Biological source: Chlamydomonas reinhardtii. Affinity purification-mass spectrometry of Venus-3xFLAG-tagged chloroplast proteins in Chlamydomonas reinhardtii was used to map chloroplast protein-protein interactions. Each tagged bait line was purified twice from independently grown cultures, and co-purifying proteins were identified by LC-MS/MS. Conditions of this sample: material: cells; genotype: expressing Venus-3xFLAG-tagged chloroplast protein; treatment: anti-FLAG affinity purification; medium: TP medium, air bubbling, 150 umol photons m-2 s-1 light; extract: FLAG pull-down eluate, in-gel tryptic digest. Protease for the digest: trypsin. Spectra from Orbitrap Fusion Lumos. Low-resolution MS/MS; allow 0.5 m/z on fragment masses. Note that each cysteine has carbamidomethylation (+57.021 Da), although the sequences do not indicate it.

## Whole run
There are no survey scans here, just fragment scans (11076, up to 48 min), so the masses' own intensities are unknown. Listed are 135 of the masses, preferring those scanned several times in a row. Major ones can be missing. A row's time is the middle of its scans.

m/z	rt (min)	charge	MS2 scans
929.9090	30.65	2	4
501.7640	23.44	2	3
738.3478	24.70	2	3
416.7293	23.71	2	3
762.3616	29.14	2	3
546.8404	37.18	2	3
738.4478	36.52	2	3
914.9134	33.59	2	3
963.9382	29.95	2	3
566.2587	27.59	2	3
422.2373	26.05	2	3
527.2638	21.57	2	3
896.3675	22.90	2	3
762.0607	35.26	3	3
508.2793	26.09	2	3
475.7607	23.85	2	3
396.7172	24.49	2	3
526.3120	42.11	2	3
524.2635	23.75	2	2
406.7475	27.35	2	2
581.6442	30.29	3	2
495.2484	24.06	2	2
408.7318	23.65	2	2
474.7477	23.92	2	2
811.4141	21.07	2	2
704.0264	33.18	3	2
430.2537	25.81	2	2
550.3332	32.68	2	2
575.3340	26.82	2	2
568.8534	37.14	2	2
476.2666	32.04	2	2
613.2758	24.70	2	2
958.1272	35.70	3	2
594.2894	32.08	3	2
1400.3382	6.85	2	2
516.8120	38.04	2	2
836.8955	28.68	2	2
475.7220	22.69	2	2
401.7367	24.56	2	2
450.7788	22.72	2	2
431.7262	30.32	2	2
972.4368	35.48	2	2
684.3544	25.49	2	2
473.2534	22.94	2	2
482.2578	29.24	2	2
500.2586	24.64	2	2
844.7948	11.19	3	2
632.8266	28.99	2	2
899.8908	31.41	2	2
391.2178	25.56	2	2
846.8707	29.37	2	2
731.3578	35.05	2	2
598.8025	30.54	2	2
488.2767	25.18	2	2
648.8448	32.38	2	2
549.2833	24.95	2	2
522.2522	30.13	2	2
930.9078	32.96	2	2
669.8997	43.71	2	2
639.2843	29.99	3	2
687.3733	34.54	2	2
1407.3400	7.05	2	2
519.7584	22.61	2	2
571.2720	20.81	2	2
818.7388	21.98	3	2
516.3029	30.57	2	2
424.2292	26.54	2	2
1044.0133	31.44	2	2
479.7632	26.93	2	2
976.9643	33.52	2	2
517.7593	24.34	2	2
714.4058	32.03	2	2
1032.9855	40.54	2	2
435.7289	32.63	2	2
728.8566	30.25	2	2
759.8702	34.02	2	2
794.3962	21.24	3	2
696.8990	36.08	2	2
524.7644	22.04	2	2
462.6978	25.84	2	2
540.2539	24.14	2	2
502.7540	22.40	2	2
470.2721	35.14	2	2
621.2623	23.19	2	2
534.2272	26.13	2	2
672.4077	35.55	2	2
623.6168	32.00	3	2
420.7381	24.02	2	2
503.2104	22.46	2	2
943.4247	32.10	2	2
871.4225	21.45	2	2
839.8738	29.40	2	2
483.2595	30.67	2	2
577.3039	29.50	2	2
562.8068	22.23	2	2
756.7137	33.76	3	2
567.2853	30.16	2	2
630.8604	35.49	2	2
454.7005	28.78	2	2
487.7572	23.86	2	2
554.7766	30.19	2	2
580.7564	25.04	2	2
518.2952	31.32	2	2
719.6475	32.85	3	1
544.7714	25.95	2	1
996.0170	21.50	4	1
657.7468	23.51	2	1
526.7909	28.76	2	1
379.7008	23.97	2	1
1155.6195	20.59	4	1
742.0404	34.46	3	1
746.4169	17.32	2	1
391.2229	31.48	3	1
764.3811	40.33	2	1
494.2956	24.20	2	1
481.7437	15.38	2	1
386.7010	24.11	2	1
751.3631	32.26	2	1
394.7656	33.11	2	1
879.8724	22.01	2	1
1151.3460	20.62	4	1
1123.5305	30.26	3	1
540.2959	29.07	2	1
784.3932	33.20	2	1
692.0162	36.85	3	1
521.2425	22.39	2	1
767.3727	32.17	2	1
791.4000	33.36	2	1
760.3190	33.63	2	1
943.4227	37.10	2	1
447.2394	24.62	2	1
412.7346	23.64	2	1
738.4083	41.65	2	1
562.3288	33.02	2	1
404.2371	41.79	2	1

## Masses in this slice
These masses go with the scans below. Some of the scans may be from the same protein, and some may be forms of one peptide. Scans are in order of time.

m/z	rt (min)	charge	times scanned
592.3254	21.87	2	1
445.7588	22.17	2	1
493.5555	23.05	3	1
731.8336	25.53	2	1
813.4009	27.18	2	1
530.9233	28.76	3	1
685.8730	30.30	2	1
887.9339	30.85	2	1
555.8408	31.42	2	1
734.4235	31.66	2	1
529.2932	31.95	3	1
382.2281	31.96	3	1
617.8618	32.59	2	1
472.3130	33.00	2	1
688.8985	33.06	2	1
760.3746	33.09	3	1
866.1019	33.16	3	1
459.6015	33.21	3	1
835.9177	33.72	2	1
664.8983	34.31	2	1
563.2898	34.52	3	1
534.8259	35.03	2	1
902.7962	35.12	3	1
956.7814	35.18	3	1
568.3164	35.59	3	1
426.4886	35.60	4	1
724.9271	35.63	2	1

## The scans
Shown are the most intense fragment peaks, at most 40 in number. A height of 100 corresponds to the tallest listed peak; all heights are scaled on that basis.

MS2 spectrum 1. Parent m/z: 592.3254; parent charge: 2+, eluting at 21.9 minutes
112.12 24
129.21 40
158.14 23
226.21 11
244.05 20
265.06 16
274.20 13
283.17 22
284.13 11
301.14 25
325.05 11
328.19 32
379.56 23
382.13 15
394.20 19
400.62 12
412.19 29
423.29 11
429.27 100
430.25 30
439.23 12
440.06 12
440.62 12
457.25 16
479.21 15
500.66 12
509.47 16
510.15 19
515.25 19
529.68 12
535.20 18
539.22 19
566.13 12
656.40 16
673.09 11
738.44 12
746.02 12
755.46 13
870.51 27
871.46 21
What each peak is: y(1)-H2O at 129.21; a(2) at 158.14; b(4)-NH3 or y(4)-NH3 at 412.19; y(4) or b(4) at 429.27; y(6) at 656.40; b(7)-NH3 or y(7)-NH3 at 738.44; y(7) or b(7) at 755.46; y(8) at 870.51
Call: NAKDVVQPGQK 95%

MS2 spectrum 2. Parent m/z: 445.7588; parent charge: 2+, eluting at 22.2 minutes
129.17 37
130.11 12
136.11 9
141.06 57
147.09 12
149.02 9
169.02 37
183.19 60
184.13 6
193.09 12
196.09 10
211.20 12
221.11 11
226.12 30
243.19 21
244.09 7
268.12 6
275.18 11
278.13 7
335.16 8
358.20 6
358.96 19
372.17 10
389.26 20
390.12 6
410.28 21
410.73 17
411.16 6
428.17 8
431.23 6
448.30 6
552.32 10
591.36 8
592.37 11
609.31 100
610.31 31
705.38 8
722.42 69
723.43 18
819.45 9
What each peak is: y(1)-H2O at 129.17; imm. Y at 136.11; a(2) at 141.06; y(1) at 147.09; b(2) at 169.02; y(2) at 275.18; y(3)-NH3 at 372.17; y(3) at 389.26; y(3) 13C at 390.12; y(7)++ at 410.28; y(4) at 552.32; y(5)-H2O at 591.36; y(5)-NH3 at 592.37; y(5) at 609.31; y(5) 13C at 610.31; y(6)-NH3 at 705.38; y(6) at 722.42; y(6) 13C at 723.43; y(7) at 819.45
Call: APLGYNKK 99%

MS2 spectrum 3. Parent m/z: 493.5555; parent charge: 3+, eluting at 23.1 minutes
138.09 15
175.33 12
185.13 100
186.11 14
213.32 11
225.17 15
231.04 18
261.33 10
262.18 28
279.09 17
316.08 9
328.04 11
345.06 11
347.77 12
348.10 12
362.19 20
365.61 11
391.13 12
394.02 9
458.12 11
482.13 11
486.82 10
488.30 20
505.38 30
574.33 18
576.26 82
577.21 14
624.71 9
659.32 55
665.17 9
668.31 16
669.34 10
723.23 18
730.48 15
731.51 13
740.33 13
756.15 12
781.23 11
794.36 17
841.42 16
What each peak is: a(2) at 185.13; y(2) at 262.18; b(3) at 328.04; y(6)++ at 362.19; y(3) at 391.13; y(4) at 505.38; y(5) at 576.26; y(5) 13C at 577.21; y(6) at 723.23; y(7) at 794.36
Call: LVDDNQAM(ox)ANESR 99%

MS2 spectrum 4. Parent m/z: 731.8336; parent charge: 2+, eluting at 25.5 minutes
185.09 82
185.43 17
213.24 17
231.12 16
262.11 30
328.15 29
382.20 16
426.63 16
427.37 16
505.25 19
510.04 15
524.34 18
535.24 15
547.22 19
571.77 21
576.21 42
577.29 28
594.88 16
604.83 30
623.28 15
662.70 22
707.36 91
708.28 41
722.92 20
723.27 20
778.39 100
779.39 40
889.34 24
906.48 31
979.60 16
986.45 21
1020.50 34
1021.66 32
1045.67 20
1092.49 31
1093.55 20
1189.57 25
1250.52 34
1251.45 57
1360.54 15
Compared with scan 3, the neutral mass is about 15.99 Da lighter. The peaks in common include that scan's b(3), y(2), y(4) and y(5). Moved by the same mass: that scan's y(6) to 707.36, y(7) to 778.39.
What each peak is: a(2) at 185.09; b(2) at 213.24; y(2) at 262.11; b(3) at 328.15; y(4) at 505.25; y(5) at 576.21; y(6) at 707.36; y(6) 13C at 708.28; p-H2O++ at 722.92; y(7) at 778.39; y(7) 13C at 779.39; y(8)-NH3 at 889.34; y(8) at 906.48; y(9) at 1020.50; y(11) at 1250.52
Call: LVDDNQAMANESR 99%

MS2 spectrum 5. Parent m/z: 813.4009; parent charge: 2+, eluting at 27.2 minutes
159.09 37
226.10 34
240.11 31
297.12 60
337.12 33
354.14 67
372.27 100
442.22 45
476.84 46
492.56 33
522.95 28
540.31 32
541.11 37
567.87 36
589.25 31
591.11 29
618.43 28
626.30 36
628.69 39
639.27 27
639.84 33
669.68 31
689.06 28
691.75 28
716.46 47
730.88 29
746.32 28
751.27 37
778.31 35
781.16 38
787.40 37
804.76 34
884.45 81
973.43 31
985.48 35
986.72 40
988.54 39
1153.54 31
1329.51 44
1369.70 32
What each peak is: imm. W at 159.09; b(2)-NH3 at 240.11; b(3)-NH3 at 337.12; b(3) at 354.14; y(4) at 372.27; y(7) at 716.46; p-H2O++ at 804.76; y(9) at 884.45; y(10) at 985.48; b(10) at 1153.54; y(13) at 1369.70
Call: QQPTWTAPQDTPAGK 95%

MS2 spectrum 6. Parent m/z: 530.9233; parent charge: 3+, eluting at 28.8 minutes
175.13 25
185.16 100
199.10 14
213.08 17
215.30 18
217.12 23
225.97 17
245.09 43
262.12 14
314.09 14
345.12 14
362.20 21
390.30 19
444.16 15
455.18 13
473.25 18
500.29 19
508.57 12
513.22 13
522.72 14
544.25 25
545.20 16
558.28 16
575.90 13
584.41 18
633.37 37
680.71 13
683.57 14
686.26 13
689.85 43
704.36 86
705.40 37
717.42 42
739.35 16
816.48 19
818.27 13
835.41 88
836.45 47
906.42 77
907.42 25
Against scan 4, this peptide measures about 128.10 Da heavier. Shared peaks include scan 4's b(2). Shifted by that mass: scan 4's y(2) to 390.30 (y(3) here), y(4) to 633.37 (y(5) here), y(5) to 704.36 (y(6) here), y(6) to 835.41 (y(7) here), y(7) to 906.42 (y(8) here).
What each peak is: a(2) at 185.16; b(2) at 213.08; y(3) at 390.30; b(8)++ at 444.16; y(5) at 633.37; y(12)++ at 689.85; y(6) at 704.36; y(6) 13C at 705.40; y(13)++ or b(7)-NH3 at 739.35; y(7) at 835.41; y(7) 13C at 836.45; y(8) at 906.42; y(8) 13C at 907.42
Call: LVDDNQAMANESRK 99%

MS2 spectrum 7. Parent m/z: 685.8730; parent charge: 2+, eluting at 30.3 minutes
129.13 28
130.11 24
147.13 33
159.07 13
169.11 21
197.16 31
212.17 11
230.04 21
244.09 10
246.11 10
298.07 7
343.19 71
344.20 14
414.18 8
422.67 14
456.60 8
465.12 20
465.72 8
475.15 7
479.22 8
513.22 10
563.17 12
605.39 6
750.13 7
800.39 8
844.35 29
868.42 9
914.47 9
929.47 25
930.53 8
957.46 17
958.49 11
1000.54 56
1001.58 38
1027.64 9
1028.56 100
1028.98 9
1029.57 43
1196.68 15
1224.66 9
What each peak is: y(1)-H2O at 129.13; y(1) at 147.13; y(2) at 246.11; y(3) at 343.19; y(4) at 414.18; b(8)++ at 422.67; y(8)++ at 456.60; b(9)++ at 479.22; y(9)++ at 513.22; b(8) at 844.35; a(9) at 929.47; b(9) at 957.46; b(9) 13C at 958.49; a(10) at 1000.54; b(10) at 1028.56; b(12) at 1224.66
Call: SGSNLRDNLAPVK 99%

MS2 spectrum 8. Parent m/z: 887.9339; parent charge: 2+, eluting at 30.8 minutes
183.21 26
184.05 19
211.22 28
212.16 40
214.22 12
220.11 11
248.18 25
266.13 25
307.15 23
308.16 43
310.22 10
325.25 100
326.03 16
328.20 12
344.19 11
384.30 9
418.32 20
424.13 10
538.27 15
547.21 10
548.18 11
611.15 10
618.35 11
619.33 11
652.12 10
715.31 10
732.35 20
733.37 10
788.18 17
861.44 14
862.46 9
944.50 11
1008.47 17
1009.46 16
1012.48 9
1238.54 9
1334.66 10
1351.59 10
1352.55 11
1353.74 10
What each peak is: b(2) at 212.16; y(2) at 248.18; b(3)-H2O at 307.15; b(3)-NH3 at 308.16; b(3) at 325.25; y(3)-NH3 at 344.19; y(4) at 418.32; b(4) at 424.13; b(5) at 538.27; y(5) at 547.21; y(6) at 618.35; y(7)-NH3 at 715.31; y(7) at 732.35; y(7) 13C at 733.37; y(8) at 861.44; y(8) 13C at 862.46; y(9) at 1008.47; y(12)-NH3 at 1334.66; y(12) at 1351.59; y(12) 13C at 1352.55
Call: NPLVNNDFENAEGLTK 99%

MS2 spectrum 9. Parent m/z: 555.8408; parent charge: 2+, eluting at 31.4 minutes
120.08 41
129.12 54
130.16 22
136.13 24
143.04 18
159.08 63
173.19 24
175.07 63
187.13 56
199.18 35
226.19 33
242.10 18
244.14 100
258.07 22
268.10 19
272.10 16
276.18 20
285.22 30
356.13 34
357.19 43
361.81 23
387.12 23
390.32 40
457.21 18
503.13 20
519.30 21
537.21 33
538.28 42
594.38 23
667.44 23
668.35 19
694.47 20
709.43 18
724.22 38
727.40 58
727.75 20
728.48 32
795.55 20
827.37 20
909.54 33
What each peak is: b(2) at 129.12; y(1) at 175.07; b(3)-NH3 at 268.10; b(3) at 285.22; b(7)++ at 361.81; b(6) at 594.38; a(7) at 694.47; y(6)-H2O at 709.43; y(6) at 727.40
Call: AGRVPLQTLR 99%

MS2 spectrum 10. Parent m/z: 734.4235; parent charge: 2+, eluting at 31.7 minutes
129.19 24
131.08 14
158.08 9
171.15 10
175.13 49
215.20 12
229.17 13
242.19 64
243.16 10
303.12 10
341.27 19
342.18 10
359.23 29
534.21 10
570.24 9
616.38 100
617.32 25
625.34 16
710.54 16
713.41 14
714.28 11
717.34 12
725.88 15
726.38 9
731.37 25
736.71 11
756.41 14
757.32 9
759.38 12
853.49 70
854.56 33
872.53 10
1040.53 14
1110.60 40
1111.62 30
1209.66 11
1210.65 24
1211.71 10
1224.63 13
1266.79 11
What each peak is: y(1)-NH3 at 158.08; y(1) at 175.13; y(2)-NH3 at 229.17; b(2) at 242.19; b(3) at 341.27; y(3) at 359.23; y(6) at 616.38; y(6) 13C at 617.32; b(6) at 625.34; y(7)-NH3 at 713.41; y(11)-NH3 at 1110.60; y(11)-NH3 13C at 1111.62; y(12)-NH3 at 1209.66
Call: IQVAGRLNGAEIAR 90%

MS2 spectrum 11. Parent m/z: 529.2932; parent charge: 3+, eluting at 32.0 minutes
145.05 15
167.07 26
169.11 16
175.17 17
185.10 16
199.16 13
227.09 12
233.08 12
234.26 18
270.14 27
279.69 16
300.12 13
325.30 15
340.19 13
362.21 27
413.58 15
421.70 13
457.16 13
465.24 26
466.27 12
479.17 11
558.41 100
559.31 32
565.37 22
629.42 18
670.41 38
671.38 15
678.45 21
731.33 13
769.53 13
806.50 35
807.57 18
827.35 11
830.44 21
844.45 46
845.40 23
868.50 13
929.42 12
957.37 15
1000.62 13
Relative to scan 7, this peptide measures about 215.13 Da heavier. Recurring here: that scan's b(8), b(9) and b(9)++. Moved by the same mass: scan 7's y(1) to 362.21 (y(3) here), y(3) to 558.41 (y(5) here), y(4) to 629.42 (y(6) here).
What each peak is: b(2) at 145.05; y(2) at 234.26; y(5)++ at 279.69; y(3) at 362.21; b(9)++ at 479.17; y(5) at 558.41; y(5) 13C at 559.31; y(6) at 629.42; b(8)-NH3 at 827.35; b(8) at 844.45; b(8) 13C at 845.40; b(9) at 957.37
Call: SGSNLRDNLAPVKSK 90%

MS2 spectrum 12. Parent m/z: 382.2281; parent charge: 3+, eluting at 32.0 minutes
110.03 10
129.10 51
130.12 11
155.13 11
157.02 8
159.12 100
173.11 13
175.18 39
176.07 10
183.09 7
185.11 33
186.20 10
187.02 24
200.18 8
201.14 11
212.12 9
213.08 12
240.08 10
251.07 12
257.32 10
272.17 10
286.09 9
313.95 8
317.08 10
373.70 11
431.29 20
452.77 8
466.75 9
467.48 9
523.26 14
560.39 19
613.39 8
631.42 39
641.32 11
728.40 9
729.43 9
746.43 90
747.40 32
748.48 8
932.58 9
What each peak is: y(1)-H2O at 157.02; y(1) at 175.18; a(2) at 185.11; b(4)++ at 200.18; b(2) at 213.08; a(3) at 272.17; y(6)++ at 373.70; y(3) at 431.29; y(8)++ at 466.75; y(9)++ at 523.26; y(4) at 560.39; y(5)-H2O at 613.39; y(5) at 631.42; y(6)-H2O at 728.40; y(6)-NH3 at 729.43; y(6) at 746.43; y(6) 13C at 747.40; y(8) at 932.58
Call: VLSVDAEKKR 99%

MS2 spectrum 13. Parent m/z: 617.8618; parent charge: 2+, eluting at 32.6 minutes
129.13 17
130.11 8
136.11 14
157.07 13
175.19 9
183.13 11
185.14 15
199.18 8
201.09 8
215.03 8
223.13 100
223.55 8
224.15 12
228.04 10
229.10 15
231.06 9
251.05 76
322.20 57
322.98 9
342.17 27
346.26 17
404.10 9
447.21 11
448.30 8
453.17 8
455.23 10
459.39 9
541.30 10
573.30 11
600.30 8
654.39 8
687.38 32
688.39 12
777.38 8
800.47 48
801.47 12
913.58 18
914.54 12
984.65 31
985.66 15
What each peak is: y(1)-H2O at 129.13; imm. Y at 136.11; y(2)-NH3 at 201.09; a(2) at 223.13; b(2) at 251.05; b(3) at 322.20; y(3) at 346.26; y(4) at 459.39; y(5) at 573.30; y(6) at 687.38; y(6) 13C at 688.39; y(7) at 800.47; y(7) 13C at 801.47; y(8) at 913.58; y(8) 13C at 914.54; y(9) at 984.65; y(9) 13C at 985.66
Call: SYALINNLKAK 99%

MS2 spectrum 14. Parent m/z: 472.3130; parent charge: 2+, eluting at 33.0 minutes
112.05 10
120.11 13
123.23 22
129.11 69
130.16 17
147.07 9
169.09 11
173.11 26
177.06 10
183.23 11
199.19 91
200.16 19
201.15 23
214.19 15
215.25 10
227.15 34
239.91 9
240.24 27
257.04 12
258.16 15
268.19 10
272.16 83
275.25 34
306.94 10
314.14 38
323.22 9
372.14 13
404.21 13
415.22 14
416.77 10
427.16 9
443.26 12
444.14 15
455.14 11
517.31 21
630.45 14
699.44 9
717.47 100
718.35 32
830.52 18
What each peak is: y(1)-H2O at 129.11; y(1) at 147.07; a(2) at 199.19; b(2) at 227.15; y(2)-NH3 at 258.16; y(2) at 275.25; b(3) at 314.14; y(3) at 404.21; b(4) at 427.16; y(4) at 517.31; y(5) at 630.45; y(6)-H2O at 699.44; y(6) at 717.47; y(6) 13C at 718.35; y(7) at 830.52
Call: LISILEKK 99%

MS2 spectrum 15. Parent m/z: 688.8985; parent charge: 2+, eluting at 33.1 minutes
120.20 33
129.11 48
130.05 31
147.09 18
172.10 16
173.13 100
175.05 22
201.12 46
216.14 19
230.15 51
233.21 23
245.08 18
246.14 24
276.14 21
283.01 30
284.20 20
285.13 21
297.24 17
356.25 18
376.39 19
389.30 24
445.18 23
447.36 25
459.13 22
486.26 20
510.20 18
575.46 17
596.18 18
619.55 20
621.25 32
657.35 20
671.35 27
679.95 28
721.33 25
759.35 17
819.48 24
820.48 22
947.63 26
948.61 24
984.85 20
What each peak is: imm. F at 120.20; y(1)-H2O at 129.11; y(1) at 147.09; a(2) at 173.13; b(2) at 201.12; y(2) at 246.14; y(5) at 621.25; b(6) at 657.35; p-H2O++ at 679.95; y(7) at 819.48; y(8) at 947.63
Call: SITQKVVNNFVK 99%

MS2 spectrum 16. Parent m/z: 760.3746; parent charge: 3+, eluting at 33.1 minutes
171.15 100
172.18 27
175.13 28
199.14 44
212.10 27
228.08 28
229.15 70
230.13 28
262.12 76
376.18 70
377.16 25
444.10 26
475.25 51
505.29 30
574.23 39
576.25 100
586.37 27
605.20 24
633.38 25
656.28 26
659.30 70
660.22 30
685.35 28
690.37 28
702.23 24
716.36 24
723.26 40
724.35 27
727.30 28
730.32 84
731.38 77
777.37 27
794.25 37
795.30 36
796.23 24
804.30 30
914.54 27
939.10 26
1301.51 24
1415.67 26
Against scan 3, the neutral mass is about 800.46 Da heavier. Shared peaks include that scan's y(2), y(4), y(5), y(6) and y(7).
What each peak is: a(2) at 171.15; y(1) at 175.13; b(2) at 199.14; y(2) at 262.12; y(4) at 505.29; b(5) at 574.23; y(5) at 576.25; b(6)-NH3 or y(17)+++ at 656.28; y(6) at 723.26; y(19)+++ at 727.30; y(7)-NH3 at 777.37; y(7) at 794.25; y(14)++ at 804.30; b(8) at 914.54
Call: VVNNFVKLVDDNQAM(ox)ANESR 99%

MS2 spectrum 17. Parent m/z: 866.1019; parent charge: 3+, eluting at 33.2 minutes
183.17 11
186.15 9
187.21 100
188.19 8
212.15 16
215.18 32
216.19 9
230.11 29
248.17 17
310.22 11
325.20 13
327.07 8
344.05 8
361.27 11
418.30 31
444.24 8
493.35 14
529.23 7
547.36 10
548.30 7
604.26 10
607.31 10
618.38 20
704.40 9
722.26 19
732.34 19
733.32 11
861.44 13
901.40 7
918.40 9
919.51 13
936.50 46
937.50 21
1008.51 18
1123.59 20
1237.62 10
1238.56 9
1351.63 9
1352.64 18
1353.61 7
Compared with scan 8, this peptide measures about 821.43 Da heavier. Recurring here: that scan's y(2), y(4), y(5), y(6), y(7), y(8), y(9) and y(12).
What each peak is: a(2) at 187.21; b(2) at 215.18; y(2)-H2O at 230.11; y(2) at 248.17; y(3) at 361.27; y(4) at 418.30; b(4) at 444.24; y(5)-H2O at 529.23; y(5) at 547.36; b(5) at 607.31; y(6) at 618.38; y(7) at 732.34; y(7) 13C at 733.32; y(8) at 861.44; b(8)-H2O at 918.40; b(8)-NH3 at 919.51; b(8) at 936.50; b(8) 13C at 937.50; y(9) at 1008.51; y(10) at 1123.59; y(11) at 1237.62; y(11) 13C at 1238.56; y(12) at 1351.63
Call: TLTQYSKNPLVNNDFENAEGLTK 99%

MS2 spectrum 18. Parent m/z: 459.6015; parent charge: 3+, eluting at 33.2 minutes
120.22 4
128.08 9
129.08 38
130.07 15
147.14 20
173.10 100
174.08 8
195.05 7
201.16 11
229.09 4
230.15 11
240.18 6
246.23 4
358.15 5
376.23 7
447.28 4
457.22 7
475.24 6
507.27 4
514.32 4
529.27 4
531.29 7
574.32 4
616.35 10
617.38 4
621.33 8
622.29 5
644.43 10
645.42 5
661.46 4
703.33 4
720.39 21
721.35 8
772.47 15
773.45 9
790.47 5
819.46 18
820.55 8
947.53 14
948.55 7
Same neutral mass as scan 15, at another charge and at about the same time. Recurring here: scan 15's b(2), y(1), y(2), y(5), y(7) and y(8).
What each peak is: imm. F at 120.22; y(1)-H2O at 129.08; y(1) at 147.14; a(2) at 173.10; b(2) at 201.16; y(2)-NH3 at 229.09; y(2) at 246.23; y(3)-NH3 at 376.23; y(4) at 507.27; b(11)++ at 616.35; y(5) at 621.33; y(6)-NH3 at 703.33; y(6) at 720.39; y(6) 13C at 721.35; y(7) at 819.46; y(7) 13C at 820.55; y(8) at 947.53; y(8) 13C at 948.55
Call: SITQKVVNNFVK 99%

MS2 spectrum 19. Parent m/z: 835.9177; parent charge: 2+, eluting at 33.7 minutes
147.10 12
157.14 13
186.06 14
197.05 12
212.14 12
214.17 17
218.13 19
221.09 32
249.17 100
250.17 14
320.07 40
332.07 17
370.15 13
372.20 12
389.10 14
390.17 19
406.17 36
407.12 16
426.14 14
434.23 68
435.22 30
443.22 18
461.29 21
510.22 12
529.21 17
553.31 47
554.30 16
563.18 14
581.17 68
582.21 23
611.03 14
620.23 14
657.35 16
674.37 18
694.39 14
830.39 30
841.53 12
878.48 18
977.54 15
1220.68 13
What each peak is: y(1) at 147.10; y(2) at 218.13; a(2) at 221.09; b(2) at 249.17; b(3) at 320.07; y(3) at 332.07; a(4) at 406.17; b(4) at 434.23; y(4)-H2O at 443.22; y(4) at 461.29; a(5) at 553.31; b(5)-H2O at 563.18; b(5) at 581.17; b(5) 13C at 582.21; y(6)-NH3 at 657.35; y(6) at 674.37; b(6) at 694.39; y(8) at 830.39; b(7) at 841.53; y(9) at 977.54; y(11)-NH3 at 1220.68
Call: (pyro)-QHANFLFGVNVENAK 99%

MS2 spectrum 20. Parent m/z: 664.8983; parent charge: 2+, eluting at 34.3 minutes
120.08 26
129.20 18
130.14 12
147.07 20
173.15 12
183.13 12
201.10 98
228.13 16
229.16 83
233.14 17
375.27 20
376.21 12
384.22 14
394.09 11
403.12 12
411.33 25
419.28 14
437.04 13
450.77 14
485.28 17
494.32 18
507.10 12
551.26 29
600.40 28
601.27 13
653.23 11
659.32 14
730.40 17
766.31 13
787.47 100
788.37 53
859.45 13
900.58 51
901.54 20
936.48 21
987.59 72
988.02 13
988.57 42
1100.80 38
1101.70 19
What each peak is: y(1) at 147.07; a(2) at 201.10; b(2) at 229.16; b(4)-H2O at 411.33; y(8)++ at 450.77; y(9)-H2O++ at 485.28; y(9)++ at 494.32; y(6) at 730.40; y(7) at 787.47; y(7) 13C at 788.37; y(8) at 900.58; y(8) 13C at 901.54; y(9) at 987.59; y(10) at 1100.80; y(10) 13C at 1101.70
Call: DILSLGSLRVQK 99%

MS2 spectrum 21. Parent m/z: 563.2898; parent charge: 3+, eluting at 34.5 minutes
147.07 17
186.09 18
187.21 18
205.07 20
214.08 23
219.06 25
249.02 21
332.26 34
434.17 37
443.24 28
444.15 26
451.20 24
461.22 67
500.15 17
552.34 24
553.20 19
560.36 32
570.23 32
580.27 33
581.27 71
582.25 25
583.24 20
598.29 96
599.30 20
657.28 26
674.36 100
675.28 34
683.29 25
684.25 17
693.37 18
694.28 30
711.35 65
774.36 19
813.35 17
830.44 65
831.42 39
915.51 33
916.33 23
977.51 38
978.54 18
Against scan 19, this peptide measures about 17.03 Da heavier. Shared peaks include scan 19's y(1), y(3), y(4), y(6), y(8) and y(9). Moved by the same mass: scan 19's b(4) to 451.20, b(5) to 598.29, b(6) to 711.35.
What each peak is: y(1) at 147.07; b(2)-NH3 at 249.02; y(3) at 332.26; b(4)-NH3 at 434.17; y(4)-H2O at 443.24; b(4) at 451.20; y(4) at 461.22; y(5) at 560.36; b(5)-H2O at 580.27; b(5)-NH3 at 581.27; b(5)-NH3 13C at 582.25; b(5) at 598.29; b(5) 13C at 599.30; y(6)-NH3 at 657.28; y(6) at 674.36; y(6) 13C at 675.28; b(6)-H2O at 693.37; b(6) at 711.35; y(8) at 830.44; y(8) 13C at 831.42; b(8) at 915.51; b(8) 13C at 916.33; y(9) at 977.51; y(9) 13C at 978.54
Call: QHANFLFGVNVENAK 99%

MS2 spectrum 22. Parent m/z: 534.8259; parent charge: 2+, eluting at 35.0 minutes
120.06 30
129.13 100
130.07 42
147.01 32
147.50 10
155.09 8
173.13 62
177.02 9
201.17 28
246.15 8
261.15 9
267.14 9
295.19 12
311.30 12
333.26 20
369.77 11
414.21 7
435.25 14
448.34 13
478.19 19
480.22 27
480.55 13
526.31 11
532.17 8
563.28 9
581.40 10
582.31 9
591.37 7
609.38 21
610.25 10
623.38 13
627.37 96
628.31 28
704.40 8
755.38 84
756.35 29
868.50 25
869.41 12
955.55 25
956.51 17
What each peak is: imm. F at 120.06; y(1)-H2O at 129.13; y(1) at 147.01; a(2) at 173.13; b(2) at 201.17; y(2) at 246.15; b(5)++ at 295.19; y(3) at 333.26; a(4) at 414.21; y(8)++ at 478.19; y(4) at 480.22; y(5)-H2O at 609.38; y(5)-H2O 13C at 610.25; y(5) at 627.37; y(5) 13C at 628.31; y(6) at 755.38; y(6) 13C at 756.35; y(7) at 868.50; y(7) 13C at 869.41; y(8) at 955.55; y(8) 13C at 956.51
Call: ISIKFFSVK 99%

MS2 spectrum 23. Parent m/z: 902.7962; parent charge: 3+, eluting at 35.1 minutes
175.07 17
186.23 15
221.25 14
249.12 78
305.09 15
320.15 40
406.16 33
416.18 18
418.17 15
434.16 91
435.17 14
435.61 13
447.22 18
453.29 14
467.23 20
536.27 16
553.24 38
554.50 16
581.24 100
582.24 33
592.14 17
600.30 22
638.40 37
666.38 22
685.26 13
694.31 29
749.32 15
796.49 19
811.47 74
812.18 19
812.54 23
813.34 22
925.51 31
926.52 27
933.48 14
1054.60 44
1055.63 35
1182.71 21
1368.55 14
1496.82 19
Against scan 19, the neutral mass is about 1035.55 Da heavier. The peaks in common include scan 19's b(2), b(3), b(4), b(5) and b(6). Moved by the same mass: scan 19's y(1) to 1182.71 (y(10) here), y(4) to 1496.82 (y(13) here).
What each peak is: y(1) at 175.07; b(2) at 249.12; b(3) at 320.15; y(7)++ or a(4) at 406.16; y(3) or b(4)-H2O at 416.18; b(4) at 434.16; b(4) 13C at 435.17; a(5) at 553.24; b(5) at 581.24; b(5) 13C at 582.24; y(10)++ at 592.14; y(5) at 600.30; b(6) at 694.31; y(13)++ at 749.32; y(7) at 811.47; y(8) at 925.51; y(17)++ at 933.48; y(9) at 1054.60; y(9) 13C at 1055.63; y(10) at 1182.71; y(13) at 1496.82
Call: (pyro)-QHANFLFGVNVENAKENPNALLQR 99%

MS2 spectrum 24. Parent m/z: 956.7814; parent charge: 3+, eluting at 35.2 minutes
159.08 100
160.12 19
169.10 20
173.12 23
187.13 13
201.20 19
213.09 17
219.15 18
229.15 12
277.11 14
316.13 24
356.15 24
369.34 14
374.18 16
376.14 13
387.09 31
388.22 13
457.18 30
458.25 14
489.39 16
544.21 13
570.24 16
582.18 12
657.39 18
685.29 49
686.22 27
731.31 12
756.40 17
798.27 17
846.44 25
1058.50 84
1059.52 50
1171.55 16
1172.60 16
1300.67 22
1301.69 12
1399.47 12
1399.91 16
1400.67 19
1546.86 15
What each peak is: imm. W at 159.08; a(2) at 173.12; b(2) at 201.20; y(3)-H2O at 356.15; y(3) at 374.18; b(3) at 387.09; y(4) at 489.39; b(7) or y(6) at 731.31; y(7) at 846.44; y(9) at 1058.50; y(9) 13C at 1059.52; y(10) at 1171.55; y(11) at 1300.67; y(11) 13C at 1301.69; y(24)++ at 1399.47; y(13) at 1546.86
Call: AEWADTGFEM(ox)PAFVELPDDELDVKK 99%

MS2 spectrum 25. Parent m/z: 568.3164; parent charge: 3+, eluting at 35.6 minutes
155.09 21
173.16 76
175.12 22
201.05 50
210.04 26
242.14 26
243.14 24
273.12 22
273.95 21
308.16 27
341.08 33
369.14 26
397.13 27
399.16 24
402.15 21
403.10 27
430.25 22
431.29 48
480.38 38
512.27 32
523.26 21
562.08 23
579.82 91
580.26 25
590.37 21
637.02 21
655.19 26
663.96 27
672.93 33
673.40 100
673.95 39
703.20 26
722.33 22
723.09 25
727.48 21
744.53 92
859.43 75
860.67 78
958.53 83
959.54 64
What each peak is: b(3)-H2O at 242.14; b(6)++ at 273.12; b(5) at 430.25; y(3) at 431.29; b(10)++ at 480.38; y(10)++ at 579.82; b(13)++ at 637.02; y(12)-H2O++ at 663.96; y(12)++ at 672.93; y(5) at 673.40; y(13)++ at 722.33; y(6) at 744.53; y(7) at 859.43; y(8) at 958.53; y(8) 13C at 959.54
Call: ASTVADSIVDALEKRK 99%

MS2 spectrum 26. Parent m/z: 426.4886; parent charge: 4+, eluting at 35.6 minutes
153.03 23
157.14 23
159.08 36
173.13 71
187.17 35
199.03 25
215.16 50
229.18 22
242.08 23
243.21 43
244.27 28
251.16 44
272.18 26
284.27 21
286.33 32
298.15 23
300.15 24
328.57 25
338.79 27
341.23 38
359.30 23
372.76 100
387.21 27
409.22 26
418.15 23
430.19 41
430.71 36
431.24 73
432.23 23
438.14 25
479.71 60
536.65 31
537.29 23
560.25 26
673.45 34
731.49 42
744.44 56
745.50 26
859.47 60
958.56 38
Same neutral mass as scan 25, in a different charge state and at about the same time. Shared peaks include scan 25's b(5), y(3), y(5), y(6), y(7) and y(8).
What each peak is: b(2) at 159.08; b(3)-H2O at 242.08; b(4) at 359.30; y(6)++ at 372.76; y(10)+++ at 387.21; b(5) at 430.19; y(3) at 431.24; y(3) 13C at 432.23; y(8)++ at 479.71; y(9)++ at 536.65; y(4) at 560.25; y(5) at 673.45; y(6) at 744.44; y(6) 13C at 745.50; y(7) at 859.47; y(8) at 958.56
Call: ASTVADSIVDALEKRK 99%

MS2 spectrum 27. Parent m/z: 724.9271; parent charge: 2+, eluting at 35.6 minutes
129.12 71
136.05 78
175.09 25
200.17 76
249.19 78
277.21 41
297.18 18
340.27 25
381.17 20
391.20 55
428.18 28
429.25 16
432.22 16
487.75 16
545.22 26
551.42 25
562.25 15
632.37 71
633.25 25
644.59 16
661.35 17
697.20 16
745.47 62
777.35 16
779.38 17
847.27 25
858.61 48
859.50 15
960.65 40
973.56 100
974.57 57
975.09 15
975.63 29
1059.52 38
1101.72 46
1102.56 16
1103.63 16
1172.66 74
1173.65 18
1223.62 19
What each peak is: y(1) at 175.09; a(2) at 249.19; b(2) at 277.21; y(4) at 432.22; y(9)++ at 487.75; y(5) at 545.22; y(10)++ at 551.42; y(6) at 632.37; y(6) 13C at 633.25; y(7) at 745.47; y(8) at 858.61; y(8) 13C at 859.50; y(9) at 973.56; y(9) 13C at 974.57; y(10) at 1101.72; y(10) 13C at 1102.56; y(11) at 1172.66; y(11) 13C at 1173.65
Call: YLAKDILSLGSLR 99%

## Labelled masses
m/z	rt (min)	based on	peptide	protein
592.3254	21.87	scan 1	NAKDVVQPGQK	PETs
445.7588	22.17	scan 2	APLGYNKK	rps3
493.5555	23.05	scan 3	LVDDNQAM(ox)ANESR	rps3
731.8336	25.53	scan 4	LVDDNQAMANESR	rps3
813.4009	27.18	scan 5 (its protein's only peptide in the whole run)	QQPTWTAPQDTPAGK	Pherophorin domain-containing protein (A8IYF5) (rests on one peptide)
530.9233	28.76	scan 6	LVDDNQAMANESRK	rps3
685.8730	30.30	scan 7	SGSNLRDNLAPVK	rps3
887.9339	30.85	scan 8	NPLVNNDFENAEGLTK	rps3
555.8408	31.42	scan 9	AGRVPLQTLR	rps3
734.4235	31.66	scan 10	IQVAGRLNGAEIAR	rps3
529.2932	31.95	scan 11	SGSNLRDNLAPVKSK	rps3
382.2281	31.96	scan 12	VLSVDAEKKR	PETs
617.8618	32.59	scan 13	SYALINNLKAK	rps3
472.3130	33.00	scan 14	LISILEKK	rps3
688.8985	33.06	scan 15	SITQKVVNNFVK	rps3
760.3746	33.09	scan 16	VVNNFVKLVDDNQAM(ox)ANESR	rps3
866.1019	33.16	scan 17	TLTQYSKNPLVNNDFENAEGLTK	rps3
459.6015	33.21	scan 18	SITQKVVNNFVK	rps3
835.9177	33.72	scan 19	(pyro)-QHANFLFGVNVENAK	rps3
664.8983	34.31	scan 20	DILSLGSLRVQK	rps3
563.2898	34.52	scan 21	QHANFLFGVNVENAK	rps3
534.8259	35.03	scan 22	ISIKFFSVK	rps3
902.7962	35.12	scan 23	(pyro)-QHANFLFGVNVENAKENPNALLQR	rps3
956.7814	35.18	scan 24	AEWADTGFEM(ox)PAFVELPDDELDVKK	PETs
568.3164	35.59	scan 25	ASTVADSIVDALEKRK	rps3
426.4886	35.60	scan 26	ASTVADSIVDALEKRK	rps3
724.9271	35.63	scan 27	YLAKDILSLGSLR	rps3

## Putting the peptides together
- Scans 1, 12 and 24: 3 peptides of Polyprotein of EF-Ts, chloroplastic (PETs, A8J637). These scans cover residues 103-113, 118-127 and 279-303 of its 1013 residues.
- Scans 2, 3, 4, 6, 7, 8, 9, 10, 11, 13, 14, 15, 16, 17, 18, 19, 20, 21, 22, 23, 25, 26 and 27: 19 peptides of Small ribosomal subunit protein uS3c (rps3, Q08365). These scans cover residues 264-278, 321-328, 334-360, 364-371, 454-479, 521-544, 548-570, 596-604, 612-627, 654-667 and 673-682 of its 712 residues.